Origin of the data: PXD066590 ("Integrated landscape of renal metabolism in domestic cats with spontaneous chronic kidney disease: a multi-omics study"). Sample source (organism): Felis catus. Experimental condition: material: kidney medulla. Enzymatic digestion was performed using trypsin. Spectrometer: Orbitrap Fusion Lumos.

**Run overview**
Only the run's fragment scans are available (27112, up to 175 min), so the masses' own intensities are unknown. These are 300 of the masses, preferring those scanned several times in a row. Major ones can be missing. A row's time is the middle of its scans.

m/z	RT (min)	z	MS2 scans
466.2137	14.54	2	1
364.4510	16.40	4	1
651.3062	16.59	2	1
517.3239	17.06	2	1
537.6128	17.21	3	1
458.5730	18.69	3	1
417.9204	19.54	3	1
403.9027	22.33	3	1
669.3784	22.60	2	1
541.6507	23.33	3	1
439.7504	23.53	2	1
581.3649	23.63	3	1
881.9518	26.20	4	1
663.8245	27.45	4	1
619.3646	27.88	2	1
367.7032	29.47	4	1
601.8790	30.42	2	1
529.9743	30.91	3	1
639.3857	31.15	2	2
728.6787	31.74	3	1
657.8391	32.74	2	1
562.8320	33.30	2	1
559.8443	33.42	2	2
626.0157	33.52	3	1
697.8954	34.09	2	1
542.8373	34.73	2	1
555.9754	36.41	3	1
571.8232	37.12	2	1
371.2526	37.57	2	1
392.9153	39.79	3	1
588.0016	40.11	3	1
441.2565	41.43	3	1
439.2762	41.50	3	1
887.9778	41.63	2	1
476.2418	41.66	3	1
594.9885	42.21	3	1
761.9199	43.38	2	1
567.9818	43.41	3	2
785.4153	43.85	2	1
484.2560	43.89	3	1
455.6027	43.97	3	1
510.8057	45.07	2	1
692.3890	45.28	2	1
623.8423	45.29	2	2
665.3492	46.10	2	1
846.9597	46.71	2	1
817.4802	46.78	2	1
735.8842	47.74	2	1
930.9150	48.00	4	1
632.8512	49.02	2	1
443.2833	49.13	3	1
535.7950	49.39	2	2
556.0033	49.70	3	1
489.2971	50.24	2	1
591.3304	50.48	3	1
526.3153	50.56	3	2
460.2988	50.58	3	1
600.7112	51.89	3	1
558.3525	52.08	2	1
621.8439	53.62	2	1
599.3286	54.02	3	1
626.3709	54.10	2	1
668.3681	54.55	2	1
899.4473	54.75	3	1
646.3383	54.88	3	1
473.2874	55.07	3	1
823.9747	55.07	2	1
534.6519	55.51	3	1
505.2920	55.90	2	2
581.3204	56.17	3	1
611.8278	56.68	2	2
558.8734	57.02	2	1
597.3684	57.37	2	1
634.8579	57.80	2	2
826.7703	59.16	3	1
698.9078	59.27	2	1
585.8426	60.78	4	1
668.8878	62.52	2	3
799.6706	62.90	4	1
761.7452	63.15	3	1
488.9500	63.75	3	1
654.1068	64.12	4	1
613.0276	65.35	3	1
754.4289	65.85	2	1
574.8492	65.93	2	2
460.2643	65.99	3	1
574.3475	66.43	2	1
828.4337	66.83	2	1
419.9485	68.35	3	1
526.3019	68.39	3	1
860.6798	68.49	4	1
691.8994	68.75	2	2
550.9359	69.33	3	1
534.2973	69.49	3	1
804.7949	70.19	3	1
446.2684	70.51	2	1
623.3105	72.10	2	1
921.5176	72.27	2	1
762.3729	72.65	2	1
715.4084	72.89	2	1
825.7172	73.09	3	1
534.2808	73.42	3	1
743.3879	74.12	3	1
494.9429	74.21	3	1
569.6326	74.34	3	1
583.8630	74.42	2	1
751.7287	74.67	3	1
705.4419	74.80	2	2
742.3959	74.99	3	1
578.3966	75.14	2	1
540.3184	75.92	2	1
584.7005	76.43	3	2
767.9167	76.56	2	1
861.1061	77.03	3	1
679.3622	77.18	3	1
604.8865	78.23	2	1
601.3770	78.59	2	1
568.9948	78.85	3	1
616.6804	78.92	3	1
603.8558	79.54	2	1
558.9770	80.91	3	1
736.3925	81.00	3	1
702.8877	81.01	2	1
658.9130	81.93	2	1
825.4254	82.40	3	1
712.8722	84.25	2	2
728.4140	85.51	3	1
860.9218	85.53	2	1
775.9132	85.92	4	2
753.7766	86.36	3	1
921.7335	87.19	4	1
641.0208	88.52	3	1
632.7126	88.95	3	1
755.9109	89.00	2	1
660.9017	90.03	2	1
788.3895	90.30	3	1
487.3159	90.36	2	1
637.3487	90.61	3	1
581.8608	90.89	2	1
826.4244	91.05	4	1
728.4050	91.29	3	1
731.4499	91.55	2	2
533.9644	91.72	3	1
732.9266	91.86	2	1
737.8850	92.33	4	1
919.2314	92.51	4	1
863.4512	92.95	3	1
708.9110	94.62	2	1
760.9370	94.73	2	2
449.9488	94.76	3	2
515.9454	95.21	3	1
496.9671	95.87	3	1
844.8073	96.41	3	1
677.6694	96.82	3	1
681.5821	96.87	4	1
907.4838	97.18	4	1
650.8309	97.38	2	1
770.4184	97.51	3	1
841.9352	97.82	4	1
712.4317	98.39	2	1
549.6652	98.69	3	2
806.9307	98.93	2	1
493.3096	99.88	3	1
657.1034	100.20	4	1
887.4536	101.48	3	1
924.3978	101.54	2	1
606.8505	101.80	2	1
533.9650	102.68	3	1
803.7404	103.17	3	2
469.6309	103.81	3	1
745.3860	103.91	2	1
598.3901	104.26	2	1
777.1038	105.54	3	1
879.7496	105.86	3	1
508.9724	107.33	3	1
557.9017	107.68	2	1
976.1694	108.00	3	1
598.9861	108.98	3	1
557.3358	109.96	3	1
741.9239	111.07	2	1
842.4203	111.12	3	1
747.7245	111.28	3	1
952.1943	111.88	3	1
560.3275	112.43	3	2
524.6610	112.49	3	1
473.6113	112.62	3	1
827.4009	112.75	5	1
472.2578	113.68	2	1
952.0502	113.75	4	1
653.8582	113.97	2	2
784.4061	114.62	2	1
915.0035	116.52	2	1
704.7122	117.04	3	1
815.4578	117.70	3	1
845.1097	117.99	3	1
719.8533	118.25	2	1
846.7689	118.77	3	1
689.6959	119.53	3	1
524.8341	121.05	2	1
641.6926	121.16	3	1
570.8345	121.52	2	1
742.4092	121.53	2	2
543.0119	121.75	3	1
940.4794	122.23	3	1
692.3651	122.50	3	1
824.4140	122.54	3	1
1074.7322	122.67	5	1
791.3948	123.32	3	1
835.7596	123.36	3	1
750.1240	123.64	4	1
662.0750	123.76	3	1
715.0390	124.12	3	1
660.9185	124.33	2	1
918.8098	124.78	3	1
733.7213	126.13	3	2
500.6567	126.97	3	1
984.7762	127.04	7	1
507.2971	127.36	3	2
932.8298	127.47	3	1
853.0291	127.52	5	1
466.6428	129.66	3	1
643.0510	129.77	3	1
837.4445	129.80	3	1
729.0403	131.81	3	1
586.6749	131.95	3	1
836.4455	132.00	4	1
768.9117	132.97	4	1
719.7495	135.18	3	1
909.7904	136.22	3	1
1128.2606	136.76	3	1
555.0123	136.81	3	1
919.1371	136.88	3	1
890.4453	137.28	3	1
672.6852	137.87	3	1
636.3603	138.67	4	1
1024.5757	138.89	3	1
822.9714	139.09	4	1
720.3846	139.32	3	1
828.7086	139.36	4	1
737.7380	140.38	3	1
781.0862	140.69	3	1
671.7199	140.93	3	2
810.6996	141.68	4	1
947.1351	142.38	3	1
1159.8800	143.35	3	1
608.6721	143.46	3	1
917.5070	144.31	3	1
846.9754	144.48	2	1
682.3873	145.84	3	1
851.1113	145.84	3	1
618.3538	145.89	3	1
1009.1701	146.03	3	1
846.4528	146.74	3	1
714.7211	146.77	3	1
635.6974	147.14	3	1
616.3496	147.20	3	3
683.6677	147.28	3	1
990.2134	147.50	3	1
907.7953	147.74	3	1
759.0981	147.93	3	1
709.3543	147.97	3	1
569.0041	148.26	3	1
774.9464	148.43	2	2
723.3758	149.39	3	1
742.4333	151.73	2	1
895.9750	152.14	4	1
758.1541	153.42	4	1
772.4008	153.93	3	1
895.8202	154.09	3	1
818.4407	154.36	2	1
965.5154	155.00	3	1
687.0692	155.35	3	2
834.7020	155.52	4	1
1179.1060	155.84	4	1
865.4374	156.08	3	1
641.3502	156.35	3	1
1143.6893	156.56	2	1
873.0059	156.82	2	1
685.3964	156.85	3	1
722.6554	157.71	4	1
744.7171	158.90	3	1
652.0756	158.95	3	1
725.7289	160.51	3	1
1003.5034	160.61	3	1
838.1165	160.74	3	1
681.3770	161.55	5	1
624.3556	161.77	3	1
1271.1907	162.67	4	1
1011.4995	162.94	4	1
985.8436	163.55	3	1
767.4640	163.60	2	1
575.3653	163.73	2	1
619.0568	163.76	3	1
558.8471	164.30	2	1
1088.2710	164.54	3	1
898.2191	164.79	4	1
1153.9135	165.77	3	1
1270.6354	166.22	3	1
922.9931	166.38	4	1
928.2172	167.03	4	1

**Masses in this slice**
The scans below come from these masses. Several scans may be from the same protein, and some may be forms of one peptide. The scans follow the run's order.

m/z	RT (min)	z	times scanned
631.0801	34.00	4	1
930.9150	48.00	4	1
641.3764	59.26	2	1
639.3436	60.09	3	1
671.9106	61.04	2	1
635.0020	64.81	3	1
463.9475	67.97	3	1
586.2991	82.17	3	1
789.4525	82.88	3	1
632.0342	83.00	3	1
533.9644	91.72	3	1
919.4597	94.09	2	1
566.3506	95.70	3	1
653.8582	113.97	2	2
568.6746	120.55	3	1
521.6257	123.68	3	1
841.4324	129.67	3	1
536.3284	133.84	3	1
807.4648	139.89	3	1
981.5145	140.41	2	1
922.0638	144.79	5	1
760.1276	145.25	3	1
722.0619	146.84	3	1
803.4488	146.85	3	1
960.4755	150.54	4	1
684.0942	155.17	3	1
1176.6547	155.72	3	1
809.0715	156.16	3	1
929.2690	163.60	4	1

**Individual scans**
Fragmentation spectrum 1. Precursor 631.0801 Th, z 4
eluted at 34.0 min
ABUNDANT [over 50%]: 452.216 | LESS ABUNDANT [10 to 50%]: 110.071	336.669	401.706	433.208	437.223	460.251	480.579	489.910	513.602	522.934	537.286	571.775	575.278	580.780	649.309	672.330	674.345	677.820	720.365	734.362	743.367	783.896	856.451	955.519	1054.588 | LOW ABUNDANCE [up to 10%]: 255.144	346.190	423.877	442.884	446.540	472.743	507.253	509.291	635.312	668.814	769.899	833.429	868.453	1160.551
Putative peptide: [+229.1629]-SGYHQAASEHGLVVIAPDTSPR (firm)
Protein: S-formylglutathione hydrolase (ESD, A0ABI7ZFB1)
What each peak is:
mz,ion
110.071,imm. H
255.144,y2-NH3
336.669,y6++
401.706,b5++
433.208,b10+++
437.223,b6++
452.216,b11+++
460.251,y4
472.743,b7++
489.910,b12+++
507.253,b8-H2O++
509.291,a3
522.934,b13+++
537.286,b3
571.775,b9-H2O++
575.278,y5
580.780,b9++
649.309,b10++
668.814,b11-H2O++
672.330,y6
674.345,b4
677.820,b11++
734.362,b12++
743.367,y7
783.896,b13++
833.429,b14++
856.451,y8
955.519,y9
1054.588,y10
1160.551,b9

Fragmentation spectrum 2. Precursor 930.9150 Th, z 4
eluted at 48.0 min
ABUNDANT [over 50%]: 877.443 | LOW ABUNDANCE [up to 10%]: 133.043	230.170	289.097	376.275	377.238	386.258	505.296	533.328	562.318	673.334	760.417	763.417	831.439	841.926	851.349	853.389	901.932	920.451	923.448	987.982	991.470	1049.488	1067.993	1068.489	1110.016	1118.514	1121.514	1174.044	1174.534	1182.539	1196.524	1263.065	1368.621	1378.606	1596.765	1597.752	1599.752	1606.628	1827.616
Putative peptide: [+229.1629]-FQGPTC[+57.0215]EM[+15.9949]C[+57.0215]QTC[+57.0215]LGVC[+57.0215]AEHK[+229.1629]EC[+57.0215]VQC[+57.0215]R as its M+1 isotope (firm)
Protein: Integrin beta-1 (ITGB1, P53713)
What each peak is:
mz,ion
133.043,imm. C(cam)
230.170,whole tag
377.238,b1
505.296,b2
562.318,b3
673.334,y8++
760.417,b5
851.349,y6
853.389,y11++
920.451,b6
987.982,y14++
1049.488,b7
1067.993,y15++
1068.489,y15++ M+1
1118.514,y16++
1182.539,y17++
1196.524,b8

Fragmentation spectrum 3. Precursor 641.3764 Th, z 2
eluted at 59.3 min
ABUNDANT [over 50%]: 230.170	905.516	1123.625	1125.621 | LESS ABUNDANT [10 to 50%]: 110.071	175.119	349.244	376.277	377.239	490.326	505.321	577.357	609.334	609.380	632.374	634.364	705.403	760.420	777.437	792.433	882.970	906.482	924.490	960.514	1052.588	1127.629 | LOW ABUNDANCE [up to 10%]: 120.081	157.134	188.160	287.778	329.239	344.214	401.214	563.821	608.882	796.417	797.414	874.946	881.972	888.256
Putative peptide: [+229.1629]-YLAAEEK[+229.1629] (tentative)
Protein: C2 domain-containing protein (CEP120, A0ABI7YNF0), if the peptide is right
What each peak is:
mz,ion
230.170,whole tag
376.277,y1
505.321,y2
577.357,b3
632.374,p-H2O++
634.364,y3
705.403,y4
777.437,b5
906.482,b6

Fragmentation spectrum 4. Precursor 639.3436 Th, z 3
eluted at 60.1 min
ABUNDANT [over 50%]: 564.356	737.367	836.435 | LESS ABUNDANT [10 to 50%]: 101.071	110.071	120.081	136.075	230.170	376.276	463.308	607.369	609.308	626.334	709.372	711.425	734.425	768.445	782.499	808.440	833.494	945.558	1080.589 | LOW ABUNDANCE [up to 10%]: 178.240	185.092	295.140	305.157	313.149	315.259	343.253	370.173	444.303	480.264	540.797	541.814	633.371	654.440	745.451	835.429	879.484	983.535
Putative peptide: [+229.1629]-SYEQVPSQGFTSK[+229.1629] (firm)
Protein: Tight junction protein 1 (TJP1, A0ABI7WLL3)
What each peak is:
mz,ion
101.071,imm. Q
120.081,imm. F
136.075,imm. Y
185.092,int. PS
230.170,whole tag
295.140,int. PSQ-H2O
313.149,int. PSQ
370.173,int. PSQG
376.276,y1
463.308,y2
480.264,b2
540.797,y8++
564.356,y3
609.308,b3
709.372,a4
711.425,y4
737.367,b4
768.445,y5
808.440,a5
836.435,b5
879.484,y6-NH3
983.535,y7
1080.589,y8

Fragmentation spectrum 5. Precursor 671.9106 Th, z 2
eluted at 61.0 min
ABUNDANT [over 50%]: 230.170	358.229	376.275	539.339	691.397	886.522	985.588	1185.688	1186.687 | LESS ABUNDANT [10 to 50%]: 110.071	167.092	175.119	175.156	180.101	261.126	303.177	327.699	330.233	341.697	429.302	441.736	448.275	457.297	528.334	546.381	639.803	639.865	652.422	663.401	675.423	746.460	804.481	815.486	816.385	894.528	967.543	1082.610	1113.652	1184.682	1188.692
Putative peptide: [+229.1629]-QVAYIYK[+229.1629] (firm)
Protein: Adenylyl cyclase-associated protein (CAP1, A0ABI8AJ08)
What each peak is:
mz,ion
230.170,whole tag
330.233,a1
358.229,b1
376.275,y1
429.302,a2
457.297,b2
528.334,b3
539.339,y2
652.422,y3
663.401,p-NH3++
691.397,b4
804.481,b5
815.486,y4
886.522,y5
967.543,b6
985.588,y6

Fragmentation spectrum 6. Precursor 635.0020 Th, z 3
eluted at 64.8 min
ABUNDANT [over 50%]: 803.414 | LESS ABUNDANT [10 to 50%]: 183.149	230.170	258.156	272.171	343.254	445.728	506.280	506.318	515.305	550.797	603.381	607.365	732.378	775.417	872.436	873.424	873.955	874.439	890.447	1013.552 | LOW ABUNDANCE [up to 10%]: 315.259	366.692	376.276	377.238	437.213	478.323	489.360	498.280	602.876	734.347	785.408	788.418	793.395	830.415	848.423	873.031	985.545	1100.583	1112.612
Putative peptide: [+229.1629]-FEEPAPLPYDSRPR (firm)
Protein: Tight junction protein 1 (TJP1, A0ABI7WLL3)
What each peak is:
mz,ion
230.170,whole tag
258.156,y4++
272.171,y2
377.238,b1
437.213,y7-NH3++
445.728,y7++
498.280,y4-NH3
506.280,b2
515.305,y4
550.797,y9++
732.378,b4
775.417,a5
785.408,b5-H2O
793.395,y6
803.414,b5
872.436,y7-H2O
873.424,y7-NH3
890.447,y7
1013.552,b7
1100.583,y9

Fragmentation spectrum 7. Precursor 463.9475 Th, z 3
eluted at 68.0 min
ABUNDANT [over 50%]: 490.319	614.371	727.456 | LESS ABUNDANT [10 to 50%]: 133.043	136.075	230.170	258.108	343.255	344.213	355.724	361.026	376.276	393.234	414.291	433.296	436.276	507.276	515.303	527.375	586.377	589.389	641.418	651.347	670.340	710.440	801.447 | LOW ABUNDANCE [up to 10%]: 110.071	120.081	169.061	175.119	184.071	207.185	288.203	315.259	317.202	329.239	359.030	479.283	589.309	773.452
Putative peptide: [+229.1629]-LALNC[+57.0215]VGGK[+229.1629] (firm)
Protein: Enoyl-[acyl-carrier-protein] reductase, mitochondrial (MECR, A0ABI8A2H0)
What each peak is:
mz,ion
133.043,imm. C(cam)
230.170,whole tag
315.259,a1
343.255,b1
376.276,y1
414.291,b2
433.296,y2
490.319,y3
527.375,b3
589.389,y4
641.418,b4
773.452,a5
801.447,b5

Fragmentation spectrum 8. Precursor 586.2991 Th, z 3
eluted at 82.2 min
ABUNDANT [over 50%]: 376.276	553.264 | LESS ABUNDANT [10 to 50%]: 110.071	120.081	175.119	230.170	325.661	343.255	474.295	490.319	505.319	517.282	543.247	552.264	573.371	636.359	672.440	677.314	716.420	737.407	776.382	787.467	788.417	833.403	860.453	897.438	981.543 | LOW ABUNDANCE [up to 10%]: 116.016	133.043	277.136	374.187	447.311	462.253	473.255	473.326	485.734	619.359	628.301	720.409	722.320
Putative peptide: [+229.1629]-YC[+57.0215]PPLC[+57.0215]TMEK[+229.1629] (firm)
Protein: Acyl-CoA dehydrogenase family member 8 (ACAD8, A0ABI7XAX1)
What each peak is:
mz,ion
133.043,imm. C(cam)
230.170,whole tag
376.276,y1
505.319,y2
553.264,b2
636.359,y3
737.407,y4
860.453,b5
897.438,y5

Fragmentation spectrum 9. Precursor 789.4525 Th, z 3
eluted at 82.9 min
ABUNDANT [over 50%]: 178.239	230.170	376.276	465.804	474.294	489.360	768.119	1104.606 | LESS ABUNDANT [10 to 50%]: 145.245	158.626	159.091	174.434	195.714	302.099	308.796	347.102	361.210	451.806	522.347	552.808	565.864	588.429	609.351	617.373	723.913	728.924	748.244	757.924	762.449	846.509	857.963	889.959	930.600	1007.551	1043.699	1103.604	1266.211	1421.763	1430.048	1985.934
Putative peptide: [+229.1629]-K[+229.1629]LTELSM[+15.9949]QDEEVIK[+229.1629] (firm)
Protein: Mitochondrial import inner membrane translocase subunit (TIMM10, A0ABI7ZAG0)
What each peak is:
mz,ion
230.170,whole tag
376.276,y1
465.804,b4++
489.360,y2
522.347,b5++
565.864,b6++
588.429,y3
768.119,p-CH4SO+++
846.509,y5
889.959,b11++
930.600,b4
1043.699,b5

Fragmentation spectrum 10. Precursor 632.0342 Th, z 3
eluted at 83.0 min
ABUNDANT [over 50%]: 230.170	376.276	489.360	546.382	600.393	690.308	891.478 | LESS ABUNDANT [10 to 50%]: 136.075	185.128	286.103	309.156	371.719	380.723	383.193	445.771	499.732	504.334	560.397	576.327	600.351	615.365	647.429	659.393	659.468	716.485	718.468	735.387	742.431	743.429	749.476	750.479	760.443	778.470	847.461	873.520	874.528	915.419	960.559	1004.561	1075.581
Putative peptide: [+229.1629]-TQTVTISDTASALK[+229.1629] (firm)
Protein: Protein 4.1 (EPB41, A0ABI7ZZS3)
What each peak is:
mz,ion
230.170,whole tag
376.276,y1
489.360,y2
560.397,y3
647.429,y4
659.393,b4
718.468,y5
742.431,b5-H2O
760.443,b5
873.520,b6
960.559,b7
1075.581,b8
Looks chimeric with: [+229.1629]-ANC[+57.0215]DPQTYGIGLK[+229.1629] [z=3] - y3 546.382, y4 659.468, b4 690.308, y5 716.485, b6 915.419

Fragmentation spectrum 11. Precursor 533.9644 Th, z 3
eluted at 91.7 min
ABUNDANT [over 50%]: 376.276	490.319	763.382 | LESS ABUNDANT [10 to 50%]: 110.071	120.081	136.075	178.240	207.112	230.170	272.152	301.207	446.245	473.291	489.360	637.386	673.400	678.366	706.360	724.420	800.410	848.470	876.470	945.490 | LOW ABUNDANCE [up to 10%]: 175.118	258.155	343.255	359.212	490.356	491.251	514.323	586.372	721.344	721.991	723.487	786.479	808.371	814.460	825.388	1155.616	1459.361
Putative peptide: [+229.1629]-ESPYGLSFNK[+229.1629] (firm)
Protein: Tight junction protein 1 (TJP1, A0ABI7WLL3)
What each peak is:
mz,ion
120.081,imm. F
136.075,imm. Y
230.170,whole tag
359.212,b1
376.276,y1
446.245,b2
473.291,y2-NH3
490.319,y2
637.386,y3
678.366,a4
706.360,b4
724.420,y4
763.382,b5
848.470,a6
876.470,b6
945.490,b7-H2O
Looks chimeric with: [+229.1629]-AVNTQALSGAGILR [z=3] - y1 175.118, b3 514.323, y7 673.400, y8 786.479, b6 814.460

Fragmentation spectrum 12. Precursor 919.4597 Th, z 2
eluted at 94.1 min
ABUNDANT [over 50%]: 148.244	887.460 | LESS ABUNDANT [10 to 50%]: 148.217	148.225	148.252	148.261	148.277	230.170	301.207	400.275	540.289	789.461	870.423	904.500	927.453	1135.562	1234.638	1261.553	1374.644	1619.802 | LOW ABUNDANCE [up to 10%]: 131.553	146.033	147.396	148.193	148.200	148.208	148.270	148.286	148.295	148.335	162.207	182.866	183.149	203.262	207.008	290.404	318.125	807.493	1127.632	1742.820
Putative peptide: [+229.1629]-AVIFEDC[+57.0215]AVPM[+15.9949]ANR (good)
Protein: Acyl-CoA dehydrogenase family member 8 (ACAD8, A0ABI7XAX1)
What each peak is:
mz,ion
230.170,whole tag
301.207,b1
400.275,b2
540.289,y5-CH4SO
789.461,b5
870.423,y8-CH4SO
887.460,p-CH4SO++
904.500,b6
1135.562,b8
1234.638,b9
1261.553,y11-CH4SO
1374.644,y12-CH4SO

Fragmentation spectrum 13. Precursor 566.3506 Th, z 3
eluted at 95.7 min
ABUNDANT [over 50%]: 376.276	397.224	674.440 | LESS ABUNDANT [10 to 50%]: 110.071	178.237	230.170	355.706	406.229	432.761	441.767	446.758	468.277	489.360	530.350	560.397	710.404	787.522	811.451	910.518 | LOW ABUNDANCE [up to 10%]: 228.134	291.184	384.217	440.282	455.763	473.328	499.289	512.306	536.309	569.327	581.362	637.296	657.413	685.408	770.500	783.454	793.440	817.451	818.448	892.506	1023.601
Putative peptide: [+229.1629]-THIETVINALK[+229.1629] (firm)
Protein: AP-2 complex subunit alpha (AP2A2, A0ABI7W592)
What each peak is:
mz,ion
110.071,imm. H
228.134,int. IN
230.170,whole tag
291.184,b3++
355.706,b4++
376.276,y1
397.224,b5-H2O++
406.229,b5++
440.282,a2
446.758,b6-H2O++
455.763,b6++
468.277,b2
489.360,y2
512.306,b7++
560.397,y3
569.327,b8++
581.362,b3
657.413,y4-NH3
674.440,y4
710.404,b4
770.500,y5-NH3
783.454,a5
787.522,y5
793.440,b5-H2O
811.451,b5
892.506,b6-H2O
910.518,b6
1023.601,b7

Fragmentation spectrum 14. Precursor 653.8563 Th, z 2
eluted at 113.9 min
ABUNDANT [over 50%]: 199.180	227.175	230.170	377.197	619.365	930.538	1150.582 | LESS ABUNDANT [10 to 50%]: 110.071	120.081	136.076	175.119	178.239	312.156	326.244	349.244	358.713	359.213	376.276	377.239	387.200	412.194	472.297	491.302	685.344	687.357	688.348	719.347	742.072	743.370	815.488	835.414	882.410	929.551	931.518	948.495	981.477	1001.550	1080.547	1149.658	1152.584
Putative peptide: [+229.1629]-ELFPVDAMR (firm)
Protein: Acyl-CoA dehydrogenase family member 8 (ACAD8, A0ABI7XAX1)
What each peak is:
mz,ion
120.081,imm. F
175.119,y1
230.170,whole tag
312.156,int. PVD
359.213,b1
377.197,y3
472.297,b2
619.365,b3
688.348,y6
815.488,b5
835.414,y7
948.495,y8
1001.550,b7

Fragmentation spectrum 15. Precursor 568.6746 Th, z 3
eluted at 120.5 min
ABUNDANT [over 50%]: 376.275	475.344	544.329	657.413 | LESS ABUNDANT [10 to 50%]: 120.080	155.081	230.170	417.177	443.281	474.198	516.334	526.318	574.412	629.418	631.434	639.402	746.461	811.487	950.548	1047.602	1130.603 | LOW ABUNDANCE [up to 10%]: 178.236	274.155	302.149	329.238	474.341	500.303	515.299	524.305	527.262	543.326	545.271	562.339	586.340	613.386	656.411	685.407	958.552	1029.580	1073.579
Putative peptide: [+229.1629]-VNTIPGFDGVVK[+229.1629] (firm)
Protein: Propionyl-CoA carboxylase alpha chain, mitochondrial (PCCA, A0ABI7WMA6)
What each peak is:
mz,ion
120.080,imm. F
155.081,int. PG
230.170,whole tag
302.149,int. PGF
329.238,b1
376.275,y1
417.177,int. PGFD
443.281,b2
474.198,int. PGFDG
475.344,y2
515.299,y8-H2O++
516.334,a3
524.305,y8++
526.318,b3-H2O
544.329,b3
574.412,y3
629.418,a4
631.434,y4
639.402,b4-H2O
657.413,b4
746.461,y5
811.487,b6
950.548,y7
958.552,b7
1047.602,y8
1073.579,b8
1130.603,b9

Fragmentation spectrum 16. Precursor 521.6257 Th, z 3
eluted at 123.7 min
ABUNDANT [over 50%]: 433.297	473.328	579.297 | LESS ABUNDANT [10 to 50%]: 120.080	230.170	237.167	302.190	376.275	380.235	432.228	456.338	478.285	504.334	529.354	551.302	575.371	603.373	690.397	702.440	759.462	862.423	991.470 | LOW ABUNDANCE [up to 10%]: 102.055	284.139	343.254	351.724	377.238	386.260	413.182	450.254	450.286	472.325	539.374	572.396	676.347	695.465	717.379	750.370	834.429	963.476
Putative peptide: [+229.1629]-DSFPWEVPK[+229.1629] (firm)
Protein: S-adenosylmethionine synthase (MAT2A, A0ABI7W138)
What each peak is:
mz,ion
102.055,imm. E
120.080,imm. F
230.170,whole tag
237.167,y2++
284.139,int. PW
376.275,y1
413.182,int. PWE
432.228,b2
473.328,y2
551.302,a3
572.396,y3
579.297,b3
676.347,b4
834.429,a5
862.423,b5
963.476,a6
991.470,b6

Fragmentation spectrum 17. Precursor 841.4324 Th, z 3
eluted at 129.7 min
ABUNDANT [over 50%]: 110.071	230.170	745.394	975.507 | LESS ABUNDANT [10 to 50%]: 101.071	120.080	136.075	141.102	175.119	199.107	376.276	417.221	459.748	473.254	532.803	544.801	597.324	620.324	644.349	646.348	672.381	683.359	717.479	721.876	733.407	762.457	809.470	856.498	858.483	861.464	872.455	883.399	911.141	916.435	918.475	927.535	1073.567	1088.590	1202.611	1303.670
Putative peptide: [+229.1629]-AGDFLQGGIMTESQITQVNQR (firm)
Protein: Acyl-coenzyme A oxidase (ACOX1, A0ABI8AGI4)
What each peak is:
mz,ion
101.071,imm. Q
120.080,imm. F
175.119,y1
230.170,whole tag
417.221,y3
473.254,b3
620.324,b4
644.349,y5
733.407,b5
745.394,y6
858.483,y7
861.464,b6
975.507,b8
1073.567,y9
1088.590,b9
1202.611,y10
1303.670,y11

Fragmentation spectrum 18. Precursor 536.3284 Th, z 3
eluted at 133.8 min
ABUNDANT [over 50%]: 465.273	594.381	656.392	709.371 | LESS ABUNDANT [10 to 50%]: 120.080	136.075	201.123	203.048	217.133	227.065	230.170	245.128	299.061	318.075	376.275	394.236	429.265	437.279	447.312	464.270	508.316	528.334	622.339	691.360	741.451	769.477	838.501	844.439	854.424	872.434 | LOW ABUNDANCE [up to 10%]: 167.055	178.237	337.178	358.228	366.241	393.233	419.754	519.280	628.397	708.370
Putative peptide: [+229.1629]-QAVQIPFFAK[+229.1629] (firm)
Protein: Dihydropyrimidine dehydrogenase [NADP(+)] (DPYD, A0ABI7YEE6)
What each peak is:
mz,ion
120.080,imm. F
230.170,whole tag
358.228,b1
376.275,y1
419.754,y5++
429.265,b2
447.312,y2
528.334,b3
594.381,y3
628.397,a4
656.392,b4
741.451,y4
769.477,b5
838.501,y5

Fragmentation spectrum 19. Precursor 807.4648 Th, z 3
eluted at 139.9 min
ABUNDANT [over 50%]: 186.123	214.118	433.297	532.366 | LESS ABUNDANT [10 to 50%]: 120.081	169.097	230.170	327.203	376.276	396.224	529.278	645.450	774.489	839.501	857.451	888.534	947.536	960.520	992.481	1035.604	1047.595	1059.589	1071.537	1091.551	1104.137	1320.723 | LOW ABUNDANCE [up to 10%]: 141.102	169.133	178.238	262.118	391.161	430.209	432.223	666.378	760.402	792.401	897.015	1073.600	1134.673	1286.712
Putative peptide: NVLSLTDK[+229.1629]GEVFNELVGK[+229.1629] (firm)
Protein: Integrin beta-1 (ITGB1, P53713)
What each peak is:
mz,ion
120.081,imm. F
186.123,a2
214.118,b2
230.170,whole tag
262.118,int. FN
327.203,b3
376.276,y1
391.161,int. FNE
396.224,b4-H2O
433.297,y2
532.366,y3
645.450,y4
774.489,y5
839.501,y11++
888.534,y6
897.015,y12++
947.536,y13++
1035.604,y7
1047.595,y15++
1104.137,y16++
1134.673,y8
1286.712,b10

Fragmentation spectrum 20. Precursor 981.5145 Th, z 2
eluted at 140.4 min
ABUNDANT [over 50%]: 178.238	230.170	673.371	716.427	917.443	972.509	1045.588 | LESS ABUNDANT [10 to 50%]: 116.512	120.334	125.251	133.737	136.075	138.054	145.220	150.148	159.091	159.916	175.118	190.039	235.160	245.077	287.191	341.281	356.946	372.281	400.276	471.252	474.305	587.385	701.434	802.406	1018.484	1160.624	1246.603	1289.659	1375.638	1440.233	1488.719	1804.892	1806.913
Putative peptide: [+229.1629]-GLGTDEDTLDEILVSR (firm)
Protein: Annexin (ANXA1, A0ABI7YAP7)
What each peak is:
mz,ion
175.118,y1
230.170,whole tag
245.077,int. DE
287.191,b1
372.281,a2
400.276,b2
474.305,y4
587.385,y5
673.371,b5
716.427,y6
802.406,b6
917.443,b7
972.509,p-H2O++
1018.484,b8
1045.588,y9
1160.624,y10
1246.603,b10
1289.659,y11
1375.638,b11
1488.719,b12

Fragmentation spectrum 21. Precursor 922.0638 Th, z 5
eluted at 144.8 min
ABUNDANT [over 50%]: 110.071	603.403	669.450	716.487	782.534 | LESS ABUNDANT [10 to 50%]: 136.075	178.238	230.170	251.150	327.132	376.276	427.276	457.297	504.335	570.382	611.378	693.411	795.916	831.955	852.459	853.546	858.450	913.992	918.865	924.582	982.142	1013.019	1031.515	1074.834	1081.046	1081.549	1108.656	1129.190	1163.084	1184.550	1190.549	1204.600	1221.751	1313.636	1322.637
Putative peptide: [+229.1629]-LGGIVLPNDGQC[+57.0215]HLENDVYTMSHYYDYPSIAHLVQK[+229.1629] as its M+1 isotope (good)
Protein: Integrin beta-1 (ITGB1, P53713)
What each peak is:
mz,ion
110.071,imm. H
136.075,imm. Y
230.170,whole tag
251.150,int. HL
327.132,int. YY
376.276,y1
427.276,y5++
457.297,b3
504.335,y2
570.382,b4
603.403,y3
611.378,y9++
669.450,b5
716.487,y4
782.534,b6
795.916,b13++
831.955,y12++
852.459,b14++
853.546,y5
924.582,y6
1031.515,b17++
1081.046,b18++
1081.549,b18++ M+1
1108.656,b9
1204.600,b20-NH3++
1221.751,y9
1313.636,b22-NH3++

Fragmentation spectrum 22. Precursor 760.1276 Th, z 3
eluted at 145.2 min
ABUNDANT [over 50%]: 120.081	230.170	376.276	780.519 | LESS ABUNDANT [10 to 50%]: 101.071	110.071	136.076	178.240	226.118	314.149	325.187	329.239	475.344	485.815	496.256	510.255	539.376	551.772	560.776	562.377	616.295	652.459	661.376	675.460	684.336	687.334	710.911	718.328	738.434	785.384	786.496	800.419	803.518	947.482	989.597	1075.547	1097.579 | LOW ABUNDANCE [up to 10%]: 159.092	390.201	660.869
Putative peptide: [+229.1629]-VPIIQPQVANWQLSVK[+229.1629] (firm)
Protein: Propionyl-CoA carboxylase alpha chain, mitochondrial (PCCA, A0ABI7WMA6)
What each peak is:
mz,ion
101.071,imm. Q
159.092,imm. W
226.118,int. QP
230.170,whole tag
325.187,int. PQV
329.239,b1
376.276,y1
475.344,y2
539.376,b3
562.377,y3
652.459,b4
675.460,y4
780.519,b5
786.496,y5-NH3
803.518,y5
989.597,y6

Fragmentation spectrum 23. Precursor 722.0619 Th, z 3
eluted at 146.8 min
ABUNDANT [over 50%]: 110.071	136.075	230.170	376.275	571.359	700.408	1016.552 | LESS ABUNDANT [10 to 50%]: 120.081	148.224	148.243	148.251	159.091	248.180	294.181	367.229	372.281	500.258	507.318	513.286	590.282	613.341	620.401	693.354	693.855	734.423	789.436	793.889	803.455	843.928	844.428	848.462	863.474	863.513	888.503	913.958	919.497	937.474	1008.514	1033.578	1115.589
Putative peptide: [+229.1629]-LPYDAVHFEIELMK[+229.1629] as its M+1 isotope (tentative)
Protein: Dihydropyrimidine dehydrogenase [NADP(+)] (DPYD, A0ABI7YEE6), if the peptide is right
What each peak is:
mz,ion
110.071,imm. H
120.081,imm. F
136.075,imm. Y
230.170,whole tag
376.275,y1
507.318,y2
513.286,b7++
620.401,y3
789.436,b5
888.503,b6

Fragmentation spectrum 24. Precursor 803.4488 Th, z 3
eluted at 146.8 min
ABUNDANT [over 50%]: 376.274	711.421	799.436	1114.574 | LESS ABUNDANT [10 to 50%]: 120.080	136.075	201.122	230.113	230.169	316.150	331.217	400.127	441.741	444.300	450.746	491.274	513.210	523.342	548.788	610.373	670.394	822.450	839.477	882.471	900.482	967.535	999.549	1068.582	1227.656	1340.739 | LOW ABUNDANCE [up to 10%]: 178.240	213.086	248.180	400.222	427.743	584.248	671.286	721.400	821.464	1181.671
Putative peptide: [+229.1629]-TLPEETVDLITQQTSFK[+229.1629] (firm)
Protein: Sulfotransferase (LOC101088902, A0ABI7ZWZ8)
What each peak is:
mz,ion
120.080,imm. F
201.122,int. TV
230.113,int. TQ
230.169,whole tag
316.150,int. TVD
331.217,b1
376.274,y1
444.300,b2
523.342,y2
610.373,y3
670.394,b4
671.286,int. PEETVD
711.421,y4
799.436,b5
821.464,y5-H2O
822.450,y5-NH3
839.477,y5
882.471,b6-H2O
900.482,b6
967.535,y6
999.549,b7
1068.582,y7
1114.574,b8
1181.671,y8
1227.656,b9
1340.739,b10

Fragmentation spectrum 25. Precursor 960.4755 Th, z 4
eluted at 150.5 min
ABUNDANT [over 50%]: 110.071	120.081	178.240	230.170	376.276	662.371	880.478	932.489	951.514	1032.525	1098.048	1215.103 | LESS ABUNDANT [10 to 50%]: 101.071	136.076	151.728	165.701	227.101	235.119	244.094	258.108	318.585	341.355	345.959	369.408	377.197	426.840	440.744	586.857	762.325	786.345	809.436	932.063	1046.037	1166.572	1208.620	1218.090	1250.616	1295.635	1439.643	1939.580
Putative peptide: [+229.1629]-VAFDFAAQEMAPHMAEWDQK[+229.1629]ELFPVDAMR (good)
Protein: Acyl-CoA dehydrogenase family member 8 (ACAD8, A0ABI7XAX1)
What each peak is:
mz,ion
101.071,imm. Q
110.071,imm. H
120.081,imm. F
230.170,whole tag
235.119,int. PH
244.094,int. DQ
258.108,int. QE
377.197,y3
662.371,b4
809.436,b5
880.478,b6
932.489,y13++
951.514,b7
1032.525,y15++
1098.048,y16++
1166.572,y17++
1208.620,b9
1215.103,y18++
1250.616,y19++

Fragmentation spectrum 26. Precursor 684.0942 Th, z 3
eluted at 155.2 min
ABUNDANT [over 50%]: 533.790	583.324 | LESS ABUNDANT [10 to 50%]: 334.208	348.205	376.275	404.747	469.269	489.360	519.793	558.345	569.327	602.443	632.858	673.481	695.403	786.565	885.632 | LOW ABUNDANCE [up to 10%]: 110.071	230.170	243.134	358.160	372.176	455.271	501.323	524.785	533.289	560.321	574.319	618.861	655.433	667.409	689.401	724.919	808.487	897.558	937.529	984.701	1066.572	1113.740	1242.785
Putative peptide: [+229.1629]-ALSGHLEEVVLALLK[+229.1629] (firm)
Protein: Annexin (ANXA1, A0ABI7YAP7)
What each peak is:
mz,ion
110.071,imm. H
230.170,whole tag
243.134,int. LE
348.205,b5++
358.160,int. EEV
372.176,int. LEE
376.275,y1
404.747,b6++
469.269,b7++
489.360,y2
501.323,b3
524.785,b8-H2O++
533.790,b8++
558.345,b4
574.319,b9-H2O++
583.324,b9++
602.443,y3
632.858,b10++
667.409,a5
673.481,y4
689.401,b11++
695.403,b5
724.919,b12++
786.565,y5
808.487,b6
885.632,y6
937.529,b7
984.701,y7
1066.572,b8
1113.740,y8
1242.785,y9

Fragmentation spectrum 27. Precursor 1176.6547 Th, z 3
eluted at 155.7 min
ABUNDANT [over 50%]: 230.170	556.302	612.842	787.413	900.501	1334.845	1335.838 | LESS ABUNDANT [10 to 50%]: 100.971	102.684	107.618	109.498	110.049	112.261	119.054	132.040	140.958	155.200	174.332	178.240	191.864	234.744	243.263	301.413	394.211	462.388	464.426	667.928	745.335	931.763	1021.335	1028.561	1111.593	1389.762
Putative peptide: [+229.1629]-LSENNIQTIFAVTEEFQPVYK[+229.1629]ELK[+229.1629] (tentative)
Protein: Integrin beta-1 (ITGB1, P53713), if the peptide is right
What each peak is:
mz,ion
230.170,whole tag
667.928,y7++
787.413,b5
900.501,b6
1028.561,b7
1111.593,b8-H2O
1334.845,y7
1335.838,y7 M+1
1389.762,b10

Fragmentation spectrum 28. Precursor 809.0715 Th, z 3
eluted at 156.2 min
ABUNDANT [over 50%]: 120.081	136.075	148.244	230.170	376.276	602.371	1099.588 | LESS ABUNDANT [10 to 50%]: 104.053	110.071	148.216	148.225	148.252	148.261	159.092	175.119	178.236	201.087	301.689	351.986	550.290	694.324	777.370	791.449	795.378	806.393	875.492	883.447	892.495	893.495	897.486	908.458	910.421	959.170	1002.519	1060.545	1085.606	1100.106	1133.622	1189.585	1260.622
Putative peptide: [+229.1629]-ESTM[+15.9949]TLQQAEYEFLSFVR as its M+1 isotope (good)
Protein: Exonuclease domain-containing protein (REXO2, A0ABI7YM49)
What each peak is:
mz,ion
104.053,imm. M
120.081,imm. F
136.075,imm. Y
175.119,y1
230.170,whole tag
694.324,b4
777.370,b5-H2O
795.378,b5
897.486,y7
908.458,b6
1060.545,y8
1189.585,y9
1260.622,y10

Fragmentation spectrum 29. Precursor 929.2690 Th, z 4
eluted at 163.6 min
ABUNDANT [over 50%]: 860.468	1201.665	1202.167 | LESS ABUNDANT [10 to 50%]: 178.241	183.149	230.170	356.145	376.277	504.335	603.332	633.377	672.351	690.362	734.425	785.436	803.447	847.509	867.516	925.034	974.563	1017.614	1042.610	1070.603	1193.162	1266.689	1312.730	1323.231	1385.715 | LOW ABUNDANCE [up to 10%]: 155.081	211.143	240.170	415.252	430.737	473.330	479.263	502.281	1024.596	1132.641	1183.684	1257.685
Putative peptide: [+229.1629]-NASTSLGPILEPEEVVDK[+229.1629]LMDGILTEQK[+229.1629] (firm)
Protein: Estradiol 17-beta-dehydrogenase 11 (HSD17B11, A0ABI7YRL8)
What each peak is:
mz,ion
155.081,int. GP
183.149,int. PI-CO
211.143,int. PI
230.170,whole tag
356.145,int. EPE
376.277,y1
415.252,b2
502.281,b3
504.335,y2
603.332,b4
633.377,y3
672.351,b5-H2O
690.362,b5
734.425,y4
785.436,b6-H2O
803.447,b6
847.509,y5
860.468,b7
867.516,y11++
925.034,y12++
974.563,y13++
1017.614,y7
1042.610,a9
1070.603,b9
1132.641,y8
1183.684,b10
1193.162,y17-NH3++
1201.665,y17++
1202.167,y17++ M+1
1257.685,y18-NH3++
1312.730,b11

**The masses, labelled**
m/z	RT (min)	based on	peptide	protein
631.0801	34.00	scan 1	[+229.1629]-SGYHQAASEHGLVVIAPDTSPR	ESD
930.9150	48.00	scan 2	[+229.1629]-FQGPTC[+57.0215]EM[+15.9949]C[+57.0215]QTC[+57.0215]LGVC[+57.0215]AEHK[+229.1629]EC[+57.0215]VQC[+57.0215]R as its M+1 isotope	ITGB1
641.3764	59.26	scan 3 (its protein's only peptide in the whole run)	[+229.1629]-YLAAEEK[+229.1629] (only a guess)	CEP120, if the peptide is right (rests on one peptide)
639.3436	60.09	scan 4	[+229.1629]-SYEQVPSQGFTSK[+229.1629]	TJP1
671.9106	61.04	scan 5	[+229.1629]-QVAYIYK[+229.1629]	CAP1
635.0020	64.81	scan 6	[+229.1629]-FEEPAPLPYDSRPR	TJP1
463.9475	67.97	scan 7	[+229.1629]-LALNC[+57.0215]VGGK[+229.1629]	MECR
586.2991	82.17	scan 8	[+229.1629]-YC[+57.0215]PPLC[+57.0215]TMEK[+229.1629]	ACAD8
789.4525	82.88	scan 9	[+229.1629]-K[+229.1629]LTELSM[+15.9949]QDEEVIK[+229.1629]	TIMM10
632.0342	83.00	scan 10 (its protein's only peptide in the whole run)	[+229.1629]-TQTVTISDTASALK[+229.1629]	EPB41 (rests on one peptide)
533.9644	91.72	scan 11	[+229.1629]-ESPYGLSFNK[+229.1629]	TJP1
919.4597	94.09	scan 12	[+229.1629]-AVIFEDC[+57.0215]AVPM[+15.9949]ANR	ACAD8
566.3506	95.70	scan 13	[+229.1629]-THIETVINALK[+229.1629]	AP2A2
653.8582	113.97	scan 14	[+229.1629]-ELFPVDAMR	ACAD8
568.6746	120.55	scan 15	[+229.1629]-VNTIPGFDGVVK[+229.1629]	PCCA
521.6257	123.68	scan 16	[+229.1629]-DSFPWEVPK[+229.1629]	MAT2A
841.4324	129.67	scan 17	[+229.1629]-AGDFLQGGIMTESQITQVNQR	ACOX1
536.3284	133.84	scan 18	[+229.1629]-QAVQIPFFAK[+229.1629]	DPYD
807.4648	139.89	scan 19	NVLSLTDK[+229.1629]GEVFNELVGK[+229.1629]	ITGB1
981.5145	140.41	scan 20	[+229.1629]-GLGTDEDTLDEILVSR	ANXA1
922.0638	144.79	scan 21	[+229.1629]-LGGIVLPNDGQC[+57.0215]HLENDVYTMSHYYDYPSIAHLVQK[+229.1629] as its M+1 isotope	ITGB1
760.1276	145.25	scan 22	[+229.1629]-VPIIQPQVANWQLSVK[+229.1629]	PCCA
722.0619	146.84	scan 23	[+229.1629]-LPYDAVHFEIELMK[+229.1629] as its M+1 isotope (uncertain)	DPYD, if the peptide is right
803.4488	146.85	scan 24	[+229.1629]-TLPEETVDLITQQTSFK[+229.1629]	Sulfotransferase (A0ABI7ZWZ8)
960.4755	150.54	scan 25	[+229.1629]-VAFDFAAQEMAPHMAEWDQK[+229.1629]ELFPVDAMR	ACAD8
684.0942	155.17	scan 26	[+229.1629]-ALSGHLEEVVLALLK[+229.1629]	ANXA1
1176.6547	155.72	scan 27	[+229.1629]-LSENNIQTIFAVTEEFQPVYK[+229.1629]ELK[+229.1629] (uncertain)	ITGB1, if the peptide is right
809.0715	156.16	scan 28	[+229.1629]-ESTM[+15.9949]TLQQAEYEFLSFVR as its M+1 isotope	REXO2
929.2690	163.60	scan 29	[+229.1629]-NASTSLGPILEPEEVVDK[+229.1629]LMDGILTEQK[+229.1629]	HSD17B11

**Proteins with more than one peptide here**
- Scans 2, 19 and 21: 3 peptides of Integrin beta-1 (ITGB1, P53713). These scans cover residues 221-238, 290-325 and 625-650 of its 798 residues. Scan 27 may belong here too.
- Scans 4, 6 and 11: 3 peptides of Tight junction protein 1 (TJP1, A0ABI7WLL3). These scans cover residues 756-765, 1358-1371 and 1424-1436 of its 1994 residues.
- Scans 8, 12, 14 and 25: 4 peptides of Acyl-CoA dehydrogenase family member 8 (ACAD8, A0ABI7XAX1). These scans cover residues 51-79, 145-154 and 245-258 of its 415 residues.
- Scans 15 and 22: 2 peptides of Propionyl-CoA carboxylase alpha chain, mitochondrial (PCCA, A0ABI7WMA6). These scans cover residues 193-204 and 555-570 of its 734 residues.
- Scans 20 and 26: 2 peptides of Annexin (ANXA1, A0ABI7YAP7). These scans cover residues 118-132 and 148-163 of its 364 residues.